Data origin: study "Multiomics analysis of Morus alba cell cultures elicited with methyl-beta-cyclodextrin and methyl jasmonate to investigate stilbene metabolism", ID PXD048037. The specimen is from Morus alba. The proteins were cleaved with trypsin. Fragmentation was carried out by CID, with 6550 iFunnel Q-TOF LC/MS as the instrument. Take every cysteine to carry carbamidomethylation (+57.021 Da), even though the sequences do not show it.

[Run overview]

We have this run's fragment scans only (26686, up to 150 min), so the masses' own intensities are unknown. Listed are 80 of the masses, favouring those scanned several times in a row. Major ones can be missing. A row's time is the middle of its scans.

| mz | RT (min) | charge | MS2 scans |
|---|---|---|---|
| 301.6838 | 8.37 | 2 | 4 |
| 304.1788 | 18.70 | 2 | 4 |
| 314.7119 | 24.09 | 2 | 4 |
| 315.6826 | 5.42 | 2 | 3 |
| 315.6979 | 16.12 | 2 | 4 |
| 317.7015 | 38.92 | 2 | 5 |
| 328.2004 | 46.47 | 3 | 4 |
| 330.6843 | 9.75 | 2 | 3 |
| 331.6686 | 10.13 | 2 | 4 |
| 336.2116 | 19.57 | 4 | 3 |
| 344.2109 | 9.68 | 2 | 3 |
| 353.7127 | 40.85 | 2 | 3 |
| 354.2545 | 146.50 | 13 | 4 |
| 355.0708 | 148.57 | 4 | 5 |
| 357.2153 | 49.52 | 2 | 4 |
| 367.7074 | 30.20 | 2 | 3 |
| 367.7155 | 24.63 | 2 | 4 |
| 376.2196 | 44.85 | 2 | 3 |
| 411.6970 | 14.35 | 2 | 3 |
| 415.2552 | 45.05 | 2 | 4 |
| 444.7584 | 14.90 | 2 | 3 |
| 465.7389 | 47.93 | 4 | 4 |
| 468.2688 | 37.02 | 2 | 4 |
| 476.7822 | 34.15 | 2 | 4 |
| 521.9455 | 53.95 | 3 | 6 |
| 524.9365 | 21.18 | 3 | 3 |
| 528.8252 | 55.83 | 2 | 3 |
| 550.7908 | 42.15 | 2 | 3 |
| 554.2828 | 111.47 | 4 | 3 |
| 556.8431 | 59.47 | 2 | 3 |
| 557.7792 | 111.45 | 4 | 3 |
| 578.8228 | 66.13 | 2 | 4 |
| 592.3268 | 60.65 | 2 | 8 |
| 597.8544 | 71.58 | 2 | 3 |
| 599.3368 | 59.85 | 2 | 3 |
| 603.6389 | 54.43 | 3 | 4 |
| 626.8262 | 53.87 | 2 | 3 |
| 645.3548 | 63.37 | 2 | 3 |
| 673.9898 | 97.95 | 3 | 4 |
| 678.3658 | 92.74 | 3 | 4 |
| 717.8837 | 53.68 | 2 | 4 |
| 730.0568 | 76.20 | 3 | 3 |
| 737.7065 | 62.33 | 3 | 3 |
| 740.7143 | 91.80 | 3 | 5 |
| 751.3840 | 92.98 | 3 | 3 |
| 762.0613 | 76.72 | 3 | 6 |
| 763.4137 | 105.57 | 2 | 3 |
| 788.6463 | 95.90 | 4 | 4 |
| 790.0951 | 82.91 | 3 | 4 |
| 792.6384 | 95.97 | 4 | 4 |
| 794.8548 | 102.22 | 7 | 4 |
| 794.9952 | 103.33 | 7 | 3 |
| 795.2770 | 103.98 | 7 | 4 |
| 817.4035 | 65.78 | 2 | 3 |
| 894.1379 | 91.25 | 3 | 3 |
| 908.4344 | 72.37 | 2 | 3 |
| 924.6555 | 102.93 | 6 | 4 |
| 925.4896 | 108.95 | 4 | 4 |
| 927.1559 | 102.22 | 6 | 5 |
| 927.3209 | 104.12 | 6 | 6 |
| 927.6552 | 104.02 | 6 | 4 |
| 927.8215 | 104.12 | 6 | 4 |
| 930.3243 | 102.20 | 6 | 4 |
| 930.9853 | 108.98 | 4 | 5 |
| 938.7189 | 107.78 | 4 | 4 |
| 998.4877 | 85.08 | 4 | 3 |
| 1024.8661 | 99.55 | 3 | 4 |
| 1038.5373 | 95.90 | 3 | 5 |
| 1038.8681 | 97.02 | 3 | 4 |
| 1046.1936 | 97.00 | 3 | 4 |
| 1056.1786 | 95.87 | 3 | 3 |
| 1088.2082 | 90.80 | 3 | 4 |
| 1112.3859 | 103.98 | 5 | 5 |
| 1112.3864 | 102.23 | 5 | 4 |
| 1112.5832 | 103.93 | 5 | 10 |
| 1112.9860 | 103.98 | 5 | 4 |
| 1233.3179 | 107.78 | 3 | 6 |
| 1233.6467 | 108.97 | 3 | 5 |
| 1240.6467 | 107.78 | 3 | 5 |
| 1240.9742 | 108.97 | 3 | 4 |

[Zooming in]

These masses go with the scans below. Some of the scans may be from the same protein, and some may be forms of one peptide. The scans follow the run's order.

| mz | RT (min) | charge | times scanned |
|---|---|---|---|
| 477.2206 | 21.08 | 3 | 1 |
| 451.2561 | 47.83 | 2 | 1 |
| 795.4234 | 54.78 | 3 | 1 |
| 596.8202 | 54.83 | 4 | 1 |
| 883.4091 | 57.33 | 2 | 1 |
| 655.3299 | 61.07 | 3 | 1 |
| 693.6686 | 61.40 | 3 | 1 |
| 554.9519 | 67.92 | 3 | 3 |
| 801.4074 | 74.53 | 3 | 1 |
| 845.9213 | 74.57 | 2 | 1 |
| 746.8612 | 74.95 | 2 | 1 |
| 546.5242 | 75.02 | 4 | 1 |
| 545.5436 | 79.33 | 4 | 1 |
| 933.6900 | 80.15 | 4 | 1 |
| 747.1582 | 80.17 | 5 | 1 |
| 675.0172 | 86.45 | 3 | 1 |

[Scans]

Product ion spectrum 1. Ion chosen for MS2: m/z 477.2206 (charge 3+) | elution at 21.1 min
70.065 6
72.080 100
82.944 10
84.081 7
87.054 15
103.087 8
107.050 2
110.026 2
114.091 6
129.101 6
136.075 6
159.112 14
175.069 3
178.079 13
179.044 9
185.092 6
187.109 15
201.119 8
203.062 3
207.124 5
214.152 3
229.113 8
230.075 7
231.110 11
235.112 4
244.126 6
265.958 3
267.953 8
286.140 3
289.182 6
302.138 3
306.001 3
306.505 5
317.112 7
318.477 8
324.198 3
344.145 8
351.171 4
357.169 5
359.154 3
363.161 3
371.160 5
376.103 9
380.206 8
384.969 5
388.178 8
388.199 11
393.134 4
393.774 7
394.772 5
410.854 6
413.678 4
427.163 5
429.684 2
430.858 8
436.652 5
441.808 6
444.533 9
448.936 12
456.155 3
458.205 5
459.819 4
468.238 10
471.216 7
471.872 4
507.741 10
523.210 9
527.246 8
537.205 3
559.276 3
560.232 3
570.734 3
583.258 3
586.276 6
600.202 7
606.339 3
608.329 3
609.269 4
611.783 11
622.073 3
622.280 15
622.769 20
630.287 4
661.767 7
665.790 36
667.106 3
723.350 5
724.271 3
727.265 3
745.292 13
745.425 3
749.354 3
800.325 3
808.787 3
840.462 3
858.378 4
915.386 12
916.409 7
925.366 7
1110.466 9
Assigned peaks: 745.292 [y6] | 858.378 [y7] | 915.386 [y8] | 458.205 [y8^2] | 507.741 [y9^2] | 622.280 [y11^2] | 665.790 [y12^2] | 187.109 [b2] | 302.138 [b3] | 129.101 [y1-H2O] | 159.112 [a2] | 471.216 [precursor-H2O^3] | 286.140 [internal-GLD] | 317.112 [internal-SDN] | 72.080 [imm. V] | 84.081 [imm. K-NH3]
Best match: VSDNVGLDADHCK, near certain
Source protein: S-adenosylmethionine synthase (L484_025140, W9RAW2, Morus notabilis)

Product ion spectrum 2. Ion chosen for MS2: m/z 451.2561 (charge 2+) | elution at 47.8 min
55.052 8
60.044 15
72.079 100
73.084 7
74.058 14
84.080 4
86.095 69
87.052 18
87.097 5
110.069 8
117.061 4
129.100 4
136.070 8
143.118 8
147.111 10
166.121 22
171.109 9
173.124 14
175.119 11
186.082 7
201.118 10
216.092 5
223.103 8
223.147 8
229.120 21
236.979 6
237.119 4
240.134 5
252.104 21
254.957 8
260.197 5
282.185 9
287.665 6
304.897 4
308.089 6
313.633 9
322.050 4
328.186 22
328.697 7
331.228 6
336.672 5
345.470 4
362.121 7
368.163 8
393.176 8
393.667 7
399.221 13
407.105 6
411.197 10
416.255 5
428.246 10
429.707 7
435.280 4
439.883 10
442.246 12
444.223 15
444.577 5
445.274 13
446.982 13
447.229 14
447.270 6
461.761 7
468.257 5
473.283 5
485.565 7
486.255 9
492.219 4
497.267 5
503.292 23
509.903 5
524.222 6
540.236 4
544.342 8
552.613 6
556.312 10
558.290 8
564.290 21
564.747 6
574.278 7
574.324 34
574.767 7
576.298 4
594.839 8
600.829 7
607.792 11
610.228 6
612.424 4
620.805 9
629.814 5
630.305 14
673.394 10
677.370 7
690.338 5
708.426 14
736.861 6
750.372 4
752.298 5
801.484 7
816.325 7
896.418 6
Assigned peaks: 175.119 [y1] | 416.255 [y4] | 503.292 [y5] | 574.324 [y6] | 287.665 [y6^2] | 673.394 [y7] | 229.120 [b2] | 328.186 [b3] | 399.221 [b4] | 486.255 [b5] | 556.312 [y6-H2O] | 442.246 [precursor-H2O^2] | 60.044 [imm. S] | 72.079 [imm. V] | 86.095 [imm. L/I] | 87.097 [imm. L/I isotope]
Best match: [Formyl]-SIVASGLAR, likely / S[Formyl]IVASGLAR, long shot
Source protein: S-adenosylmethionine synthase (L484_025140, W9RAW2, Morus notabilis)

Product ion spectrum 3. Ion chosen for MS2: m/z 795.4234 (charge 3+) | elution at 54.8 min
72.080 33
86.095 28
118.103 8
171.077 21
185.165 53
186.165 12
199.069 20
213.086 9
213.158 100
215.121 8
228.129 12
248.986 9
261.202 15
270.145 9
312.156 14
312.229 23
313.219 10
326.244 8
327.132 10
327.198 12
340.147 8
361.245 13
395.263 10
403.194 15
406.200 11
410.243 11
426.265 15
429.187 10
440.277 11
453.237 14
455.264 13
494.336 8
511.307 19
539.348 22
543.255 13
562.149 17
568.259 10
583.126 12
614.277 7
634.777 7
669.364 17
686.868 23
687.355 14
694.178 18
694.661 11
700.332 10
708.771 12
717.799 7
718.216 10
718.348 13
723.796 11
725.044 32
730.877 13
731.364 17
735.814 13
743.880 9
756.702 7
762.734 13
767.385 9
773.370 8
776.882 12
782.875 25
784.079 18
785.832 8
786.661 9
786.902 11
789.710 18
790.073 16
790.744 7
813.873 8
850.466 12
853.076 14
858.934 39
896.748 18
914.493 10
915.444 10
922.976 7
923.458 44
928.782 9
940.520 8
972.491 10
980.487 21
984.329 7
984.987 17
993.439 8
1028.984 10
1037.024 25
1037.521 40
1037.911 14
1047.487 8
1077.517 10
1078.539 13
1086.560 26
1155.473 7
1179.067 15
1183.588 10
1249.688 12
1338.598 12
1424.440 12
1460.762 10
Assigned peaks: no assignments
Best match: no peptide assigned

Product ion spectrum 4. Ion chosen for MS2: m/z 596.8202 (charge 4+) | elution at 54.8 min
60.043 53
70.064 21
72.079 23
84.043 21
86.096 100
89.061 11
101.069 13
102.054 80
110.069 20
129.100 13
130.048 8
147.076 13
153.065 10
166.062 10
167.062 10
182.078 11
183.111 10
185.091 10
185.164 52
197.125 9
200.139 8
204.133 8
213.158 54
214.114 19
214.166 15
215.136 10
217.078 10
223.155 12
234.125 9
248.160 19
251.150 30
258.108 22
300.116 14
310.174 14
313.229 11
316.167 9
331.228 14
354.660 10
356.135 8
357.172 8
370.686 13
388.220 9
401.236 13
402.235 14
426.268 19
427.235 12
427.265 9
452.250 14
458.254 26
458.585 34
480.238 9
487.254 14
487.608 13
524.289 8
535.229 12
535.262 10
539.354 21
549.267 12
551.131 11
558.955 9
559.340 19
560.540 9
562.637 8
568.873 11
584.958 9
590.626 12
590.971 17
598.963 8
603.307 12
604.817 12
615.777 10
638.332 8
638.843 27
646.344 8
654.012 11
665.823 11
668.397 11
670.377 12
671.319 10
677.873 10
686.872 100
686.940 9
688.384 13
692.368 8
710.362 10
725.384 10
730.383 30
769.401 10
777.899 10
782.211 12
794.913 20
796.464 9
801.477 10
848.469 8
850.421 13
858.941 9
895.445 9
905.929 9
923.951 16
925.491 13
Assigned peaks: 248.160 [y2] | 848.469 [y8] | 524.289 [y10^2] | 638.332 [y12^2] | 686.872 [y13^2] | 458.254 [y13^3] | 730.383 [y14^2] | 487.254 [y14^3] | 794.913 [y15^2] | 858.941 [y16^2] | 213.158 [b2] | 426.268 [b4] | 539.354 [b5] | 668.397 [b6] | 796.464 [b7] | 925.491 [b8] | 129.100 [y1-H2O] | 677.873 [y13-H2O^2] | 850.421 [y16-NH3^2] | 185.164 [a2] | 300.116 [internal-SPD] | 60.043 [imm. S] | 70.064 [imm. P] | 72.079 [imm. V] | 86.096 [imm. L/I] | 102.054 [imm. E] | 110.069 [imm. H] | 458.585 [y13^3 isotope]
Best match: VLVNIEQQ[Deamidated]SPDIAQGVHGHLTK, likely / VLVNIEQ[Deamidated]QSPDIAQGVHGHLTK, long shot
Source protein: S-adenosylmethionine synthase (L484_025140, W9RAW2, Morus notabilis)

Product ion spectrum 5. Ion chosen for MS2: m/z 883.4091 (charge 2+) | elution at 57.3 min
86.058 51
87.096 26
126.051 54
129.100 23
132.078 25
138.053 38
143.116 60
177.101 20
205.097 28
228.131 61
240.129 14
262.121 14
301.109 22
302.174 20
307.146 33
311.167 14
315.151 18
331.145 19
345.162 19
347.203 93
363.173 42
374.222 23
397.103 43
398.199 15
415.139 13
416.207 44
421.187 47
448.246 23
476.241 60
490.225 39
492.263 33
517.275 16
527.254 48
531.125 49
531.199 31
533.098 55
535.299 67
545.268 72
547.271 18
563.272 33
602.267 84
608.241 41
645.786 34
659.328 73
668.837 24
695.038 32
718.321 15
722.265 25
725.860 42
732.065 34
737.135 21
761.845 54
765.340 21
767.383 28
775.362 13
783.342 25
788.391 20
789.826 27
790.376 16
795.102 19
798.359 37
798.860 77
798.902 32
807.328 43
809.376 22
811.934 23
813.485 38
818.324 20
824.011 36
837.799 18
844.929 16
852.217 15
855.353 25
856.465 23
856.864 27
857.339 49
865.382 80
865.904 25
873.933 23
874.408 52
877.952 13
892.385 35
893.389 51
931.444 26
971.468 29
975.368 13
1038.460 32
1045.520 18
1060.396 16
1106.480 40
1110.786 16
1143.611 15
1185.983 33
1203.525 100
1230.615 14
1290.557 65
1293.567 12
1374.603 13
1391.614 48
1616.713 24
Assigned peaks: 307.146 [y2] | 421.187 [y3] | 722.265 [y6] | 892.385 [y8] | 1106.480 [y10] | 1203.525 [y11] | 602.267 [y11^2] | 1290.557 [y12] | 645.786 [y12^2] | 1391.614 [y13] | 798.359 [y15^2] | 228.131 [b3] | 476.241 [b5] | 563.272 [b6] | 775.362 [b8] | 931.444 [b10] | 1230.615 [b13] | 818.324 [y7-NH3] | 1374.603 [y13-NH3] | 789.826 [y15-NH3^2] | 545.268 [b6-H2O] | 143.116 [a2] | 874.408 [precursor-H2O^2]
Best match: GIGFTSPDVGLDADNCK, near certain
Source protein: a variant or close relative of S-adenosylmethionine synthase (L484_025140, W9RAW2, Morus notabilis)

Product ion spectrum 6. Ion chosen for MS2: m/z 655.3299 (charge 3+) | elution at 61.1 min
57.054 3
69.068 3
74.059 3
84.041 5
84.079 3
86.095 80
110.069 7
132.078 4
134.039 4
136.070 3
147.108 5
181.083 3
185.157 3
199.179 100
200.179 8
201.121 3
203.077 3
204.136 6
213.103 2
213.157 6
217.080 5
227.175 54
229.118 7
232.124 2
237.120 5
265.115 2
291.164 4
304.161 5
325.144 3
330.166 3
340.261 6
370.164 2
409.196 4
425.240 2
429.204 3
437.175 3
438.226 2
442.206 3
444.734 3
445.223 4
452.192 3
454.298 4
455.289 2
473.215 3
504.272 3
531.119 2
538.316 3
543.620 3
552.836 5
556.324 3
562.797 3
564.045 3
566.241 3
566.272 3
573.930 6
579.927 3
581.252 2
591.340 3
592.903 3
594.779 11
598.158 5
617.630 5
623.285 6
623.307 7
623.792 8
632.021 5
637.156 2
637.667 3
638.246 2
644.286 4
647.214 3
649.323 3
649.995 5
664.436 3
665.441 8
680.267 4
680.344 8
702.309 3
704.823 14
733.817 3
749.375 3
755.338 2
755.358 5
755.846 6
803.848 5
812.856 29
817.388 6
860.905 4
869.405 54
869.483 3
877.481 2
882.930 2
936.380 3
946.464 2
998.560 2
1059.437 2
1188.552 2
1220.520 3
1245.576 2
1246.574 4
Assigned peaks: 74.059 [y1^2] | 204.136 [y2] | 291.164 [y3] | 438.226 [y4] | 623.307 [y7] | 680.344 [y8] | 817.388 [y9] | 409.196 [y9^2] | 566.272 [y12^2] | 1188.552 [y13] | 594.779 [y13^2] | 1245.576 [y14] | 623.285 [y14^2] | 704.823 [y15^2] | 755.338 [y16^2] | 812.856 [y17^2] | 869.405 [y18^2] | 617.630 [y19^3] | 227.175 [b2] | 340.261 [b3] | 455.289 [b4] | 556.324 [b5] | 803.848 [y17-H2O^2] | 860.905 [y18-NH3^2] | 538.316 [b5-H2O] | 199.179 [a2] | 649.323 [precursor-H2O^3] | 201.121 [internal-ID-CO] | 217.080 [internal-DT] | 229.118 [internal-ID] | 237.120 [internal-TY-CO] | 265.115 [internal-TY] | 330.166 [internal-IDT] | 86.095 [imm. L/I] | 110.069 [imm. H] | 623.792 [y14^2 isotope]
Best match: IIIDTYGGWGAHGGGAFSGK, near certain
Source protein: S-adenosylmethionine synthase (L484_025140, W9RAW2, Morus notabilis)

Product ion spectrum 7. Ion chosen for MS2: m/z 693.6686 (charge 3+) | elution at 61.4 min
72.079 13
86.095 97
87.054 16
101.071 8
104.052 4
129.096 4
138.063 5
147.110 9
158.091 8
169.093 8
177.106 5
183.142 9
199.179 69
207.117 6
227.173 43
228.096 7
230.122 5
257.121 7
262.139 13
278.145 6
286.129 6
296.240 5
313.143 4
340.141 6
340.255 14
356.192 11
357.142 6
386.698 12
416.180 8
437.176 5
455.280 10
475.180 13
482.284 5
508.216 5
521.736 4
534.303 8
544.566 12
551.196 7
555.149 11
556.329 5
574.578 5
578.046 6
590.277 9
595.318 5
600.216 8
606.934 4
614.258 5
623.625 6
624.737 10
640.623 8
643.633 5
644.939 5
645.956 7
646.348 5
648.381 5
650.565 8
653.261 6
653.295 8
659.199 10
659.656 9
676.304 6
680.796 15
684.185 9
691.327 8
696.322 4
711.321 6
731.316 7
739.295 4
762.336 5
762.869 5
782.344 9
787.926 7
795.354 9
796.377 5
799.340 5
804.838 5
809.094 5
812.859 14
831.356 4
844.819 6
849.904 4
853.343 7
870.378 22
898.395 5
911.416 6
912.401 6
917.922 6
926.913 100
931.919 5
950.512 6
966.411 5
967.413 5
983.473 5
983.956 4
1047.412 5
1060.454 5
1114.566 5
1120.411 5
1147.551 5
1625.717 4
Relative to scan 6, the neutral mass is about 115.02 Da heavier. The peaks in common include scan 6's b2, b3, b4 and b5. Moved by the same mass, divided by the ion's charge: that scan's y8 to 795.354 (y9 here), y14^2 to 680.796 (y15^2 here), y15^2 to 762.336 (y16^2 here), y16^2 to 812.859 (y17^2 here), y17^2 to 870.378 (y18^2 here).
Assigned peaks: 262.139 [y2] | 795.354 [y9] | 1060.454 [y12] | 680.796 [y15^2] | 762.336 [y16^2] | 812.859 [y17^2] | 870.378 [y18^2] | 926.913 [y19^2] | 983.473 [y20^2] | 227.173 [b2] | 340.255 [b3] | 455.280 [b4] | 556.329 [b5] | 1147.551 [b11] | 521.736 [y12-H2O^2] | 917.922 [y19-H2O^2] | 199.179 [a2] | 86.095 [imm. L/I]
Best match: IIIDTYGGWGAHGGGAFSGKD, very likely
Source protein: S-adenosylmethionine synthase (L484_025140, W9RAW2, Morus notabilis)

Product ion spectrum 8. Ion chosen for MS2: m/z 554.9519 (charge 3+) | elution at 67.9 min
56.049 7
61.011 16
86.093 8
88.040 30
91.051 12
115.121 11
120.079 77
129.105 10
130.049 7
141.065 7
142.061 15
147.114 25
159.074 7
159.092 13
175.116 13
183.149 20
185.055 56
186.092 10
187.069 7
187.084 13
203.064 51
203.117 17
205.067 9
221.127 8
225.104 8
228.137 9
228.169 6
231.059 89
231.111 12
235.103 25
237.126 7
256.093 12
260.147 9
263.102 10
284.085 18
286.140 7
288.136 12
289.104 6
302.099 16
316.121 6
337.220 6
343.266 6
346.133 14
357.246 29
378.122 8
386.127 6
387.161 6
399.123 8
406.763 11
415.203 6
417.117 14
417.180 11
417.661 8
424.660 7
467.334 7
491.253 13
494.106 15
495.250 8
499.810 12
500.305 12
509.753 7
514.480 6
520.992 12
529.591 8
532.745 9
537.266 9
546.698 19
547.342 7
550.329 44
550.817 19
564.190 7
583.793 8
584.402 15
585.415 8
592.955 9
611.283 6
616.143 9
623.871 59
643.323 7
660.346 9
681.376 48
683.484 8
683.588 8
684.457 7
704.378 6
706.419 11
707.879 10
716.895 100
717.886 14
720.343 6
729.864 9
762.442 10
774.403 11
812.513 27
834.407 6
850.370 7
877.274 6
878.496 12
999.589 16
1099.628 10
Assigned peaks: 147.114 [y1] | 357.246 [y3] | 584.402 [y5] | 683.484 [y6] | 812.513 [y7] | 406.763 [y7^2] | 499.810 [y8^2] | 550.329 [y9^2] | 623.871 [y10^2] | 681.376 [y11^2] | 716.895 [y12^2] | 774.403 [y13^2] | 231.059 [b2] | 302.099 [b3] | 417.117 [b4] | 564.190 [b5] | 467.334 [y4-H2O] | 707.879 [y12-H2O^2] | 284.085 [b3-H2O] | 88.040 [a1] | 203.064 [a2] | 159.074 [internal-DA-CO] | 187.069 [internal-DA] | 228.169 [internal-VK] | 263.102 [internal-DF] | 120.079 [imm. F] | 159.092 [imm. W]
Best match: DDADFTWEVVKPLK, near certain
Source protein: S-adenosylmethionine synthase (L484_025140, W9RAW2, Morus notabilis)

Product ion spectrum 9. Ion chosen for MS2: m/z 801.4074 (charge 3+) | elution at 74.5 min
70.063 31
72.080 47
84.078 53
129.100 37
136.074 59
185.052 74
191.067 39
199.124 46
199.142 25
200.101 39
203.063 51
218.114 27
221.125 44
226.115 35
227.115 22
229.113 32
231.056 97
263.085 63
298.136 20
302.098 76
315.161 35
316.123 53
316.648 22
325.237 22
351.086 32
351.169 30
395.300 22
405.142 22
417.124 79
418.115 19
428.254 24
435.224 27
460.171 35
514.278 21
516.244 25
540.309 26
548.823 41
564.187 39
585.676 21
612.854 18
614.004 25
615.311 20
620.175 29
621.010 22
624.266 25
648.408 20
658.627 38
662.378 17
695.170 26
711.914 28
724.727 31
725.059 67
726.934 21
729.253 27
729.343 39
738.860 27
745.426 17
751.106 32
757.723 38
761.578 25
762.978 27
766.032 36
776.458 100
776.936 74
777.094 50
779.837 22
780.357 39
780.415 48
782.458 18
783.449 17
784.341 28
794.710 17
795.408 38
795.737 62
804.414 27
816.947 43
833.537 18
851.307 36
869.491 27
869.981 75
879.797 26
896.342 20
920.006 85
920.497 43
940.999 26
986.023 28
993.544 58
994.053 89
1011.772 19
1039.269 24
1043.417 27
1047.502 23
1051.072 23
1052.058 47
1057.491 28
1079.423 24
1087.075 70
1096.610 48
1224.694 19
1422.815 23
Against scan 8, this peptide measures about 739.37 Da heavier. The peaks in common include scan 8's b2, b3, b4 and b5. Shifted by that mass, divided by the ion's charge: scan 8's y3 to 1096.610 (y9 here), y7^2 to 776.458 (y13^2 here), y8^2 to 869.491 (y14^2 here), y9^2 to 920.006 (y15^2 here), y10^2 to 993.544 (y16^2 here).
Assigned peaks: 218.114 [y2] | 315.161 [y3] | 1096.610 [y9] | 1224.694 [y10] | 612.854 [y10^2] | 662.378 [y11^2] | 1422.815 [y12] | 711.914 [y12^2] | 776.458 [y13^2] | 869.491 [y14^2] | 920.006 [y15^2] | 993.544 [y16^2] | 1051.072 [y17^2] | 231.056 [b2] | 302.098 [b3] | 417.124 [b4] | 564.187 [b5] | 851.307 [b7] | 1079.423 [b9] | 200.101 [y2-H2O] | 298.136 [y3-NH3] | 435.224 [y7-NH3^2] | 203.063 [a2] | 795.408 [precursor-H2O^3] | 795.737 [precursor-NH3^3] | 516.244 [internal-TWEV] | 70.063 [imm. P] | 72.080 [imm. V] | 994.053 [y16^2 isotope]
Best match: DDADFTWEVVKPLKWEKPQA, near certain
Source protein: S-adenosylmethionine synthase (L484_025140, W9RAW2, Morus notabilis)

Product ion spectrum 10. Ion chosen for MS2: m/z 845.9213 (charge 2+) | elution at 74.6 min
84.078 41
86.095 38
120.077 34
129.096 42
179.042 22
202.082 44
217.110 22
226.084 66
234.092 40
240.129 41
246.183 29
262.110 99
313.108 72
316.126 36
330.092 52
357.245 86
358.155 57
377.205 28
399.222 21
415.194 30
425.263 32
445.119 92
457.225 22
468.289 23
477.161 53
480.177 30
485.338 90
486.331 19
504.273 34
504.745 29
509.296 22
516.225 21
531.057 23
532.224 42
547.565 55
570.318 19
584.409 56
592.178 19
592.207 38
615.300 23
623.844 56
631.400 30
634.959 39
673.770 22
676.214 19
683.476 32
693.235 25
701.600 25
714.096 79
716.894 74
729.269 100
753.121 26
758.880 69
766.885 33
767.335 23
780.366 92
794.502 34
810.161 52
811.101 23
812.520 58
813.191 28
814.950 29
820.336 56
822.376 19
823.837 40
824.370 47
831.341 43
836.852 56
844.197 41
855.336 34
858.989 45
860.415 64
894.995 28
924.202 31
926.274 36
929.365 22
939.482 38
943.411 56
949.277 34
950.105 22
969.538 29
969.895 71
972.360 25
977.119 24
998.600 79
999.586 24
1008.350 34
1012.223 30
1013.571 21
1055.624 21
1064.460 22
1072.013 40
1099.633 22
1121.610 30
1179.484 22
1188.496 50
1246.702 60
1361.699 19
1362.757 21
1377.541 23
Compared with scan 8, the neutral mass is about 27.99 Da heavier. Recurring here: scan 8's y3, y5, y6, y7 and y12^2. Shifted by that mass: scan 8's b3 to 330.092, b4 to 445.119, b5 to 592.178.
Assigned peaks: 357.245 [y3] | 485.338 [y4] | 584.409 [y5] | 683.476 [y6] | 812.520 [y7] | 998.600 [y8] | 1099.633 [y9] | 1246.702 [y10] | 716.894 [y12^2] | 330.092 [b3] | 445.119 [b4] | 592.178 [b5] | 693.235 [b6] | 1008.350 [b8] | 794.502 [y7-H2O] | 1188.496 [b10-H2O] | 415.194 [internal-WEV] | 86.095 [imm. L/I]
Best match: [Formyl]-DDADFTWEVVKPLK, very likely
Source protein: S-adenosylmethionine synthase (L484_025140, W9RAW2, Morus notabilis)

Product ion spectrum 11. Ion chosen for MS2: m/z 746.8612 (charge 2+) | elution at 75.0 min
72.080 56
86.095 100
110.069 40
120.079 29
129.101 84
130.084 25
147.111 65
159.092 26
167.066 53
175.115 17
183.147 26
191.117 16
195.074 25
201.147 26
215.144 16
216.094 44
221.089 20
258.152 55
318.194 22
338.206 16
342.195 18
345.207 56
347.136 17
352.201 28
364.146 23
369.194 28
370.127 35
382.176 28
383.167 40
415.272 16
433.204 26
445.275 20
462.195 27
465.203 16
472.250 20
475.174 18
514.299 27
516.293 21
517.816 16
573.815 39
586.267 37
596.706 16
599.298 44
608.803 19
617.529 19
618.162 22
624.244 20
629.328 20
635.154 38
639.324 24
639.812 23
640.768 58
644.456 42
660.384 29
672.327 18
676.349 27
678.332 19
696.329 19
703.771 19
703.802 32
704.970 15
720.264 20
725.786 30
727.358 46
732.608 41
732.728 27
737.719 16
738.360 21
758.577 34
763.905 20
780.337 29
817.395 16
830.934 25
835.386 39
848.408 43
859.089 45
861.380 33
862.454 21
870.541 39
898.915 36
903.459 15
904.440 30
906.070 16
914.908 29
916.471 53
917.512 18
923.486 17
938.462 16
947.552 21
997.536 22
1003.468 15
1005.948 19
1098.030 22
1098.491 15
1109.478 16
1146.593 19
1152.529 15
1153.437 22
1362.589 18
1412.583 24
Assigned peaks: 147.111 [y1] | 817.395 [y7] | 916.471 [y8] | 1146.593 [y10] | 639.324 [y11^2] | 696.329 [y12^2] | 216.094 [b2] | 347.136 [b3] | 129.101 [y1-H2O] | 130.084 [y1-NH3] | 445.275 [y4-NH3] | 738.360 [precursor-NH3^2] | 72.080 [imm. V] | 86.095 [imm. L/I] | 120.079 [imm. F]
Best match: TNMVMVFGEITTK with a sodium ion in place of a proton (+21.982 Da); the site is not settled, toss-up
Source protein: S-adenosylmethionine synthase (L484_025140, W9RAW2, Morus notabilis), if the peptide is right

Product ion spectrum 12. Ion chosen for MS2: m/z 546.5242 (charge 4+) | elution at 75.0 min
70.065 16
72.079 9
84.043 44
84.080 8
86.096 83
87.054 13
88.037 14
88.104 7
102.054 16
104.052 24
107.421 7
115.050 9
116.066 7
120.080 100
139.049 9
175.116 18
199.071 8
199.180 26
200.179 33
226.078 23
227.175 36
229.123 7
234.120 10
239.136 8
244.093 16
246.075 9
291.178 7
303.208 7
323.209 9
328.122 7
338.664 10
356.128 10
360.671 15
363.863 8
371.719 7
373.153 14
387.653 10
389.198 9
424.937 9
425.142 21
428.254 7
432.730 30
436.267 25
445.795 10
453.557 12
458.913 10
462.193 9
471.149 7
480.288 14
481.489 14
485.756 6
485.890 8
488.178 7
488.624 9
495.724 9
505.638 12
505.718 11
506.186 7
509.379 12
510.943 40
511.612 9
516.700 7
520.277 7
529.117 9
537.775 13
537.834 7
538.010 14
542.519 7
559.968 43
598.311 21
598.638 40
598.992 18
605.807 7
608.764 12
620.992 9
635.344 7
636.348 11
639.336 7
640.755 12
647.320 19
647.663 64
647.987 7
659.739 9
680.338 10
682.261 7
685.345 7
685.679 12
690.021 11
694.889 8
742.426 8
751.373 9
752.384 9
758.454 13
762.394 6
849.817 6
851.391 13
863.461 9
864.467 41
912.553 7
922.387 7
Assigned peaks: 175.116 [y1] | 303.208 [y2] | 758.454 [y6] | 436.267 [y7^2] | 291.178 [y7^3] | 639.336 [y11^2] | 458.913 [y12^3] | 510.943 [y13^3] | 559.968 [y14^3] | 598.311 [y15^3] | 685.345 [y17^3] | 244.093 [b2] | 506.186 [b4] | 226.078 [b2-H2O] | 373.153 [b3-H2O] | 488.178 [b4-H2O] | 102.054 [a1] | 70.065 [imm. P] | 84.043 [imm. E-H2O] | 84.080 [imm. K-NH3] | 86.096 [imm. L/I] | 87.054 [imm. N] | 104.052 [imm. M] | 120.080 [imm. F] | 685.679 [y17^3 isotope]
Best match: ENFDFRPGMMSINLDLKR, near certain
Source protein: a variant or close relative of S-adenosylmethionine synthase (L484_025140, W9RAW2, Morus notabilis)

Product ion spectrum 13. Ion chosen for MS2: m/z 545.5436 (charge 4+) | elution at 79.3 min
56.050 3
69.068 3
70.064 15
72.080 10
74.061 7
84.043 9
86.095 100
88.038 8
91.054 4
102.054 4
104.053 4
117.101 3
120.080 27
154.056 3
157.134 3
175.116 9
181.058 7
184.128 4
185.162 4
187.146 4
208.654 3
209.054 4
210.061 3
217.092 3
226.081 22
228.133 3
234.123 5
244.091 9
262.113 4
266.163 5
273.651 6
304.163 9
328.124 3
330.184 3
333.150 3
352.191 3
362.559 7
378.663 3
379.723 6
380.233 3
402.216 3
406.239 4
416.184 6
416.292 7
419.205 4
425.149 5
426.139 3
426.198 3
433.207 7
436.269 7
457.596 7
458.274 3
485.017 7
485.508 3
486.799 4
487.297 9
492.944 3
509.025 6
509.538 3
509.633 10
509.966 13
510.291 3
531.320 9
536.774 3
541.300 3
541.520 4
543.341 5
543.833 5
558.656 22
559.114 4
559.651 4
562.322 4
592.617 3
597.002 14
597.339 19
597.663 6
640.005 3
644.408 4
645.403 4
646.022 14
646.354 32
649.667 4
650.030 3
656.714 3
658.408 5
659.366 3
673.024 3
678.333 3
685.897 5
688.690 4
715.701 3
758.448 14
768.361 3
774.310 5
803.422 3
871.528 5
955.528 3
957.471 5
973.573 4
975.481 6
Assigned peaks: 175.116 [y1] | 416.292 [y3] | 208.654 [y3^2] | 531.320 [y4] | 266.163 [y4^2] | 644.408 [y5] | 758.448 [y6] | 379.723 [y6^2] | 871.528 [y7] | 436.269 [y7^2] | 486.799 [y8^2] | 543.341 [y9^2] | 362.559 [y9^3] | 406.239 [y10^3] | 685.897 [y12^2] | 457.596 [y12^3] | 509.633 [y13^3] | 558.656 [y14^3] | 597.002 [y15^3] | 646.022 [y16^3] | 244.091 [b2] | 768.361 [b13^2] | 226.081 [b2-H2O] | 102.054 [a1] | 228.133 [internal-IN] | 419.205 [internal-DFR] | 70.064 [imm. P] | 74.061 [imm. T] | 84.043 [imm. E-H2O] | 86.095 [imm. L/I] | 88.038 [imm. D] | 104.053 [imm. M] | 120.080 [imm. F] | 509.966 [y13^3 isotope] | 597.339 [y15^3 isotope] | 646.354 [y16^3 isotope]
Best match: ENFDFRPGMITINLDLKR, near certain
Source protein: a variant or close relative of S-adenosylmethionine synthase (L484_025140, W9RAW2, Morus notabilis)

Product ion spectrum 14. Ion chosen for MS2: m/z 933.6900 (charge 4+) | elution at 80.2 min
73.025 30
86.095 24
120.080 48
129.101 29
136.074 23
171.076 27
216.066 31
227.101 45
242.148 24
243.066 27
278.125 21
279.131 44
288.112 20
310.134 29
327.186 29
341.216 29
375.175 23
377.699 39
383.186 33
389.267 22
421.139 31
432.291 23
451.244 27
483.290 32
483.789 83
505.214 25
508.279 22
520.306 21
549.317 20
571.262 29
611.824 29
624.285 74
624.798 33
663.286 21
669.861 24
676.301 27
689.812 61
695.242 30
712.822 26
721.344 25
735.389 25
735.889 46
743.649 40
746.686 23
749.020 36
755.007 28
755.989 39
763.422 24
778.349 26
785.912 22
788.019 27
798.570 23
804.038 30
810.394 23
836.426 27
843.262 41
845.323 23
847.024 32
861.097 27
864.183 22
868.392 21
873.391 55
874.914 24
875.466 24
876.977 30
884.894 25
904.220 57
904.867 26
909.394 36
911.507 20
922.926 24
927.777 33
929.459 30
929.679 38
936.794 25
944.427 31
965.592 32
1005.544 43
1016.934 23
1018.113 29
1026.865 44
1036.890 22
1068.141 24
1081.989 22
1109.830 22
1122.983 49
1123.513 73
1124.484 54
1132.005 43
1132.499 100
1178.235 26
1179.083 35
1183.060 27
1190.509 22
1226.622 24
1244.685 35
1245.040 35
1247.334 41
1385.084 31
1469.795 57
Assigned peaks: 965.592 [y9] | 483.290 [y9^2] | 1469.795 [y13] | 735.389 [y13^2] | 785.912 [y14^2] | 810.394 [b8] | 624.285 [b12^2] | 689.812 [b13^2] | 873.391 [b16^2] | 1016.934 [b19^2] | 1132.005 [b21^2] | 755.007 [b21^3] | 1245.040 [b23^2] | 129.101 [y1-H2O] | 1122.983 [b21-H2O^2] | 242.148 [internal-IGA] | 505.214 [internal-PEFM] | 86.095 [imm. L/I] | 120.080 [imm. F] | 136.074 [imm. Y] | 1132.499 [b21^2 isotope]
Best match: RPEEIGAGDQGHMFGYATDETPEFMPLSHVLATK, very likely
Source protein: a variant or close relative of S-adenosylmethionine synthase (L484_025140, W9RAW2, Morus notabilis)

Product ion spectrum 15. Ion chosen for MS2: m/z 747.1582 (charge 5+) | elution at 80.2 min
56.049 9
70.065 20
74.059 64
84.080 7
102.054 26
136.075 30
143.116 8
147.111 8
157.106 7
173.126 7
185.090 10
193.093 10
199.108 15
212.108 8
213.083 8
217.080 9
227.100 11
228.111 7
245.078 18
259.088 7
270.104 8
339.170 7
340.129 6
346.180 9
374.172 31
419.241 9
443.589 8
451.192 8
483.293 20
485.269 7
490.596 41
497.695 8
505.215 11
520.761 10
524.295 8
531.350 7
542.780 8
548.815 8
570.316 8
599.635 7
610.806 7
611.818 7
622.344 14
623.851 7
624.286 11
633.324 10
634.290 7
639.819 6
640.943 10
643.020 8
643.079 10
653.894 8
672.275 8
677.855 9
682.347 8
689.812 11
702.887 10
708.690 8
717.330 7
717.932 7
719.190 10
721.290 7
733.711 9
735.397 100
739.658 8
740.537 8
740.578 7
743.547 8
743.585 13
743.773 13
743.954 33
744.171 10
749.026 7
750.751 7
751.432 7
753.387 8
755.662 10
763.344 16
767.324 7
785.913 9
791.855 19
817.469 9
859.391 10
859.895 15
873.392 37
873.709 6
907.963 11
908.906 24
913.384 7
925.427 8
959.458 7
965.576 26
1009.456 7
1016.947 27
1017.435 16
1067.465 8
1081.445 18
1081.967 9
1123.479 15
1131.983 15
The same neutral mass as scan 14, in a different charge state and at about the same time. Recurring here: that scan's b13^2, b16^2, b19^2, b21^2, y9, y9^2, y13^2 and y14^2.
Assigned peaks: 147.111 [y1] | 74.059 [y1^2] | 531.350 [y5] | 965.576 [y9] | 483.293 [y9^2] | 548.815 [y10^2] | 622.344 [y11^2] | 735.397 [y13^2] | 490.596 [y13^3] | 785.913 [y14^2] | 907.963 [y16^2] | 682.347 [b6] | 753.387 [b7] | 925.427 [b9] | 624.286 [b12^2] | 689.812 [b13^2] | 763.344 [b14^2] | 791.855 [b15^2] | 873.392 [b16^2] | 908.906 [b17^2] | 1016.947 [b19^2] | 1081.445 [b20^2] | 1131.983 [b21^2] | 677.855 [y12-H2O^2] | 1123.479 [b21-NH3^2] | 743.547 [precursor-H2O^5] | 199.108 [internal-TP] | 217.080 [internal-TD] | 227.100 [internal-PE] | 245.078 [internal-DE] | 374.172 [internal-PEF] | 70.065 [imm. P] | 84.080 [imm. K-NH3] | 102.054 [imm. E] | 136.075 [imm. Y]
Best match: RPEEIGAGDQGHMFGYATDETPEFMPLSHVLATK, near certain
Source protein: a variant or close relative of S-adenosylmethionine synthase (L484_025140, W9RAW2, Morus notabilis)

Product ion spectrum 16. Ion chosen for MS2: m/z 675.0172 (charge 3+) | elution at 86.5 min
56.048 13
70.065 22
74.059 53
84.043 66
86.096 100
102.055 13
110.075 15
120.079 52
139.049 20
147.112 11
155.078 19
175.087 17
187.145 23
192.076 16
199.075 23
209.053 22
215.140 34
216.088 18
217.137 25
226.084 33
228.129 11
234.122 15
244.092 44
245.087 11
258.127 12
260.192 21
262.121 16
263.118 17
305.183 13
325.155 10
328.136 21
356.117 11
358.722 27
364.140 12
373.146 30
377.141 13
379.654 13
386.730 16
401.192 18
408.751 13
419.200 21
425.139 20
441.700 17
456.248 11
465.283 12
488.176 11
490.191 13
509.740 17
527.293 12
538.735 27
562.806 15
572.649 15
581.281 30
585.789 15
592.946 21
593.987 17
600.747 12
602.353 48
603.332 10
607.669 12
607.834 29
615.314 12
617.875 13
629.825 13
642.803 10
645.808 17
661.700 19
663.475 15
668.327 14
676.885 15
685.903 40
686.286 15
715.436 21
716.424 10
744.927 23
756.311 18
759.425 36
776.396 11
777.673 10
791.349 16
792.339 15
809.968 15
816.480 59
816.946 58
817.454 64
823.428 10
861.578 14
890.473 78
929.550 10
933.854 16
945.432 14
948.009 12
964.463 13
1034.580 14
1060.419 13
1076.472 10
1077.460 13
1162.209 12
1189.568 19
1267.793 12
Compared with scan 13, the neutral mass is about 156.12 Da lighter. The peaks in common include scan 13's b2. Shifted by that mass, divided by the ion's charge: that scan's y8^2 to 408.751 (y7^2 here), y9^2 to 465.283 (y8^2 here), y12^2 to 607.834 (y11^2 here), y16^3 to 593.987 (y15^3 here).
Assigned peaks: 147.112 [y1] | 74.059 [y1^2] | 260.192 [y2] | 602.353 [y5] | 715.436 [y6] | 816.480 [y7] | 408.751 [y7^2] | 929.550 [y8] | 465.283 [y8^2] | 607.834 [y11^2] | 685.903 [y12^2] | 759.425 [y13^2] | 816.946 [y14^2] | 890.473 [y15^2] | 593.987 [y15^3] | 244.092 [b2] | 676.885 [y12-H2O^2] | 226.084 [b2-H2O] | 373.146 [b3-H2O] | 488.176 [b4-H2O] | 791.349 [b6-H2O] | 792.339 [b6-NH3] | 945.432 [b8-H2O] | 1076.472 [b9-H2O] | 1077.460 [b9-NH3] | 538.735 [b9-H2O^2] | 1189.568 [b10-H2O] | 645.808 [b11-H2O^2] | 102.055 [a1] | 187.145 [internal-IT-CO] | 215.140 [internal-IT] | 419.200 [internal-DFR] | 70.065 [imm. P] | 84.043 [imm. E-H2O] | 86.096 [imm. L/I] | 120.079 [imm. F] | 817.454 [y14^2 isotope]
Best match: ENFDFRPGMITINLDLK, near certain
Source protein: a variant or close relative of S-adenosylmethionine synthase (L484_025140, W9RAW2, Morus notabilis)

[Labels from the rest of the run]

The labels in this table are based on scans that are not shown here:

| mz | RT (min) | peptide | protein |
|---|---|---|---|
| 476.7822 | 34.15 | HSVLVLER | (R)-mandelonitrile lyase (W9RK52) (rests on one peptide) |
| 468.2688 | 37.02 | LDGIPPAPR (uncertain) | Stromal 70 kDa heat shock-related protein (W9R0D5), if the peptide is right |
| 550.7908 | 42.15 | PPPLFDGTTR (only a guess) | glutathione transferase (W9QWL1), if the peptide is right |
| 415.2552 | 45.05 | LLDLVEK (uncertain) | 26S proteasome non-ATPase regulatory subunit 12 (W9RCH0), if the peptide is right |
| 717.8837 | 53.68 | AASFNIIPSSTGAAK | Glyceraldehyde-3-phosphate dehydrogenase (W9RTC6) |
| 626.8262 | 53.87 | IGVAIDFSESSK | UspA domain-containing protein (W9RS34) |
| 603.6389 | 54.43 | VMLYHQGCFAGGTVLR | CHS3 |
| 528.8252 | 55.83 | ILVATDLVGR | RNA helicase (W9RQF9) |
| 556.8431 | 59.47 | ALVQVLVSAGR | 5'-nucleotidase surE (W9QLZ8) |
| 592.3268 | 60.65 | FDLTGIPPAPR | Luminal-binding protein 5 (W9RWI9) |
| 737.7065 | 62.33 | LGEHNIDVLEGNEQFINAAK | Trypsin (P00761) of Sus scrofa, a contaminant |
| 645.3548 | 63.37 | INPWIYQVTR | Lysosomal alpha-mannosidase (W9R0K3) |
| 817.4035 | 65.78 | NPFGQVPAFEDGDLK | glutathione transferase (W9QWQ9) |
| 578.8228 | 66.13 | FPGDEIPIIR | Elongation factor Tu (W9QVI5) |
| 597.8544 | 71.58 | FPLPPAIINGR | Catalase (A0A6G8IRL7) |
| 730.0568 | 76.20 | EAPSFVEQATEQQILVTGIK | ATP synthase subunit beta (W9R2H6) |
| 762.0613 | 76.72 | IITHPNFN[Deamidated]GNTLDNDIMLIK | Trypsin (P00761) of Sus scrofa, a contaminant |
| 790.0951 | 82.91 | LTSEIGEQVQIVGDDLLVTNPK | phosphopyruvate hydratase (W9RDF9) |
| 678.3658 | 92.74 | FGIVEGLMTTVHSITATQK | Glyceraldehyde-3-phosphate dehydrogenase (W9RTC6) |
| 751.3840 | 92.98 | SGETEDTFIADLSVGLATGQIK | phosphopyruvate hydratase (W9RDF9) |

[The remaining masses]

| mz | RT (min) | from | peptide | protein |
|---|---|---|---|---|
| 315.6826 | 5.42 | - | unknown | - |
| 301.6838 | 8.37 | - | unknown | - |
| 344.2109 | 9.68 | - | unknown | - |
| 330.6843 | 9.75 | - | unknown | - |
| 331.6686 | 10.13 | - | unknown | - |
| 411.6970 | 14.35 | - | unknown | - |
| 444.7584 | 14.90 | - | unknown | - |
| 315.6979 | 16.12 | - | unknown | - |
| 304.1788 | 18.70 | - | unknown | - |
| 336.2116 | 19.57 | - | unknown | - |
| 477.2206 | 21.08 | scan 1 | VSDNVGLDADHCK | S-adenosylmethionine synthase (W9RAW2) |
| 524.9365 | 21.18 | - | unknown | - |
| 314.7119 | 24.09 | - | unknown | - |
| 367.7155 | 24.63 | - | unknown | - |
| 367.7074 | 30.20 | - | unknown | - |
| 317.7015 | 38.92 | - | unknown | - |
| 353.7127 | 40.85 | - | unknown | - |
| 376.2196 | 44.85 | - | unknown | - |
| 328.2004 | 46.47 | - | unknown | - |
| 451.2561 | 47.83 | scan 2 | [Formyl]-SIVASGLAR (site uncertain) | S-adenosylmethionine synthase (W9RAW2) |
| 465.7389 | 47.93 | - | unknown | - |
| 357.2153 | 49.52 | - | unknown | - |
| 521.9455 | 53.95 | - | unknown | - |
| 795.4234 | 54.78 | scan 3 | unknown | - |
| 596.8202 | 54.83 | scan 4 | VLVNIEQQ[Deamidated]SPDIAQGVHGHLTK (site uncertain) | S-adenosylmethionine synthase (W9RAW2) |
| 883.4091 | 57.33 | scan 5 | GIGFTSPDVGLDADNCK | a variant or close relative of S-adenosylmethionine synthase (W9RAW2) |
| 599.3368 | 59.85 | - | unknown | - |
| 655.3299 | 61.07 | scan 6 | IIIDTYGGWGAHGGGAFSGK | S-adenosylmethionine synthase (W9RAW2) |
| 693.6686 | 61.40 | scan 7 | IIIDTYGGWGAHGGGAFSGKD | S-adenosylmethionine synthase (W9RAW2) |
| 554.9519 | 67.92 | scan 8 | DDADFTWEVVKPLK | S-adenosylmethionine synthase (W9RAW2) |
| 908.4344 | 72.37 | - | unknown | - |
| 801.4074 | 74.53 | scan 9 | DDADFTWEVVKPLKWEKPQA | S-adenosylmethionine synthase (W9RAW2) |
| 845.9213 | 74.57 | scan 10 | [Formyl]-DDADFTWEVVKPLK | S-adenosylmethionine synthase (W9RAW2) |
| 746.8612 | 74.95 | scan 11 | TNMVMVFGEITTK with a sodium ion in place of a proton (+21.982 Da); the site is not settled (only a guess) | S-adenosylmethionine synthase (W9RAW2), if the peptide is right |
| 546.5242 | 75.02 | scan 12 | ENFDFRPGMMSINLDLKR | a variant or close relative of S-adenosylmethionine synthase (W9RAW2) |
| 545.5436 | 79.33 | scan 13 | ENFDFRPGMITINLDLKR | a variant or close relative of S-adenosylmethionine synthase (W9RAW2) |
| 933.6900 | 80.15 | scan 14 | RPEEIGAGDQGHMFGYATDETPEFMPLSHVLATK | a variant or close relative of S-adenosylmethionine synthase (W9RAW2) |
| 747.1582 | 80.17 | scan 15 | RPEEIGAGDQGHMFGYATDETPEFMPLSHVLATK | a variant or close relative of S-adenosylmethionine synthase (W9RAW2) |
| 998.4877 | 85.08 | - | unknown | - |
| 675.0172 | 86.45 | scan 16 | ENFDFRPGMITINLDLK | a variant or close relative of S-adenosylmethionine synthase (W9RAW2) |
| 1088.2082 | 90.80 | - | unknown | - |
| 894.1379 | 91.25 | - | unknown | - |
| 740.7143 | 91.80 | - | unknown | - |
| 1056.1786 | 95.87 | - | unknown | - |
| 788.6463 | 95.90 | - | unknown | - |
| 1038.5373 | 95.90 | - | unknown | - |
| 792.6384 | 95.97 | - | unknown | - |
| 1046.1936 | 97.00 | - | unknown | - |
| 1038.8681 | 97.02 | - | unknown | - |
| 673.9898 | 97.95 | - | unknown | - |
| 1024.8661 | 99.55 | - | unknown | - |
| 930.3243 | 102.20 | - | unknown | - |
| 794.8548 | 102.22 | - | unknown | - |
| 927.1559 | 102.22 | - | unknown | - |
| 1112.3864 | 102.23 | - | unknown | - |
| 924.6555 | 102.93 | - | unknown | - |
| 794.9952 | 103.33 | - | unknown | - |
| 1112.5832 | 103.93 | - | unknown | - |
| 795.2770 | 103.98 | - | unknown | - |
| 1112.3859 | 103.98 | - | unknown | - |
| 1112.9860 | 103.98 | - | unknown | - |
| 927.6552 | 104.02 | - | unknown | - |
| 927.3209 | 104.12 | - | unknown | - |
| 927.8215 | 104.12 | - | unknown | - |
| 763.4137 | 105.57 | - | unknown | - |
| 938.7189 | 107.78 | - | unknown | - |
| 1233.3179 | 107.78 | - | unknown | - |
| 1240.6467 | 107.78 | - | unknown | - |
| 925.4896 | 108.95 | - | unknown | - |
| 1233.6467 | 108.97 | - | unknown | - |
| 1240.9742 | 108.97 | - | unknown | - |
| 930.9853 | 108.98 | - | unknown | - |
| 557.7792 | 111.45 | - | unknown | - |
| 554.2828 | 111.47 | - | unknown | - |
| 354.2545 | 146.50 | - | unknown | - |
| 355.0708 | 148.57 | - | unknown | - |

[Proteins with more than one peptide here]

- Scans 1, 2, 4, 5, 6, 7, 8, 9, 10, 12, 13, 14, 15 and 16: 12 peptides of S-adenosylmethionine synthase (L484_025140, W9RAW2, Morus notabilis) or of its close relatives. Scan 11 may belong here too.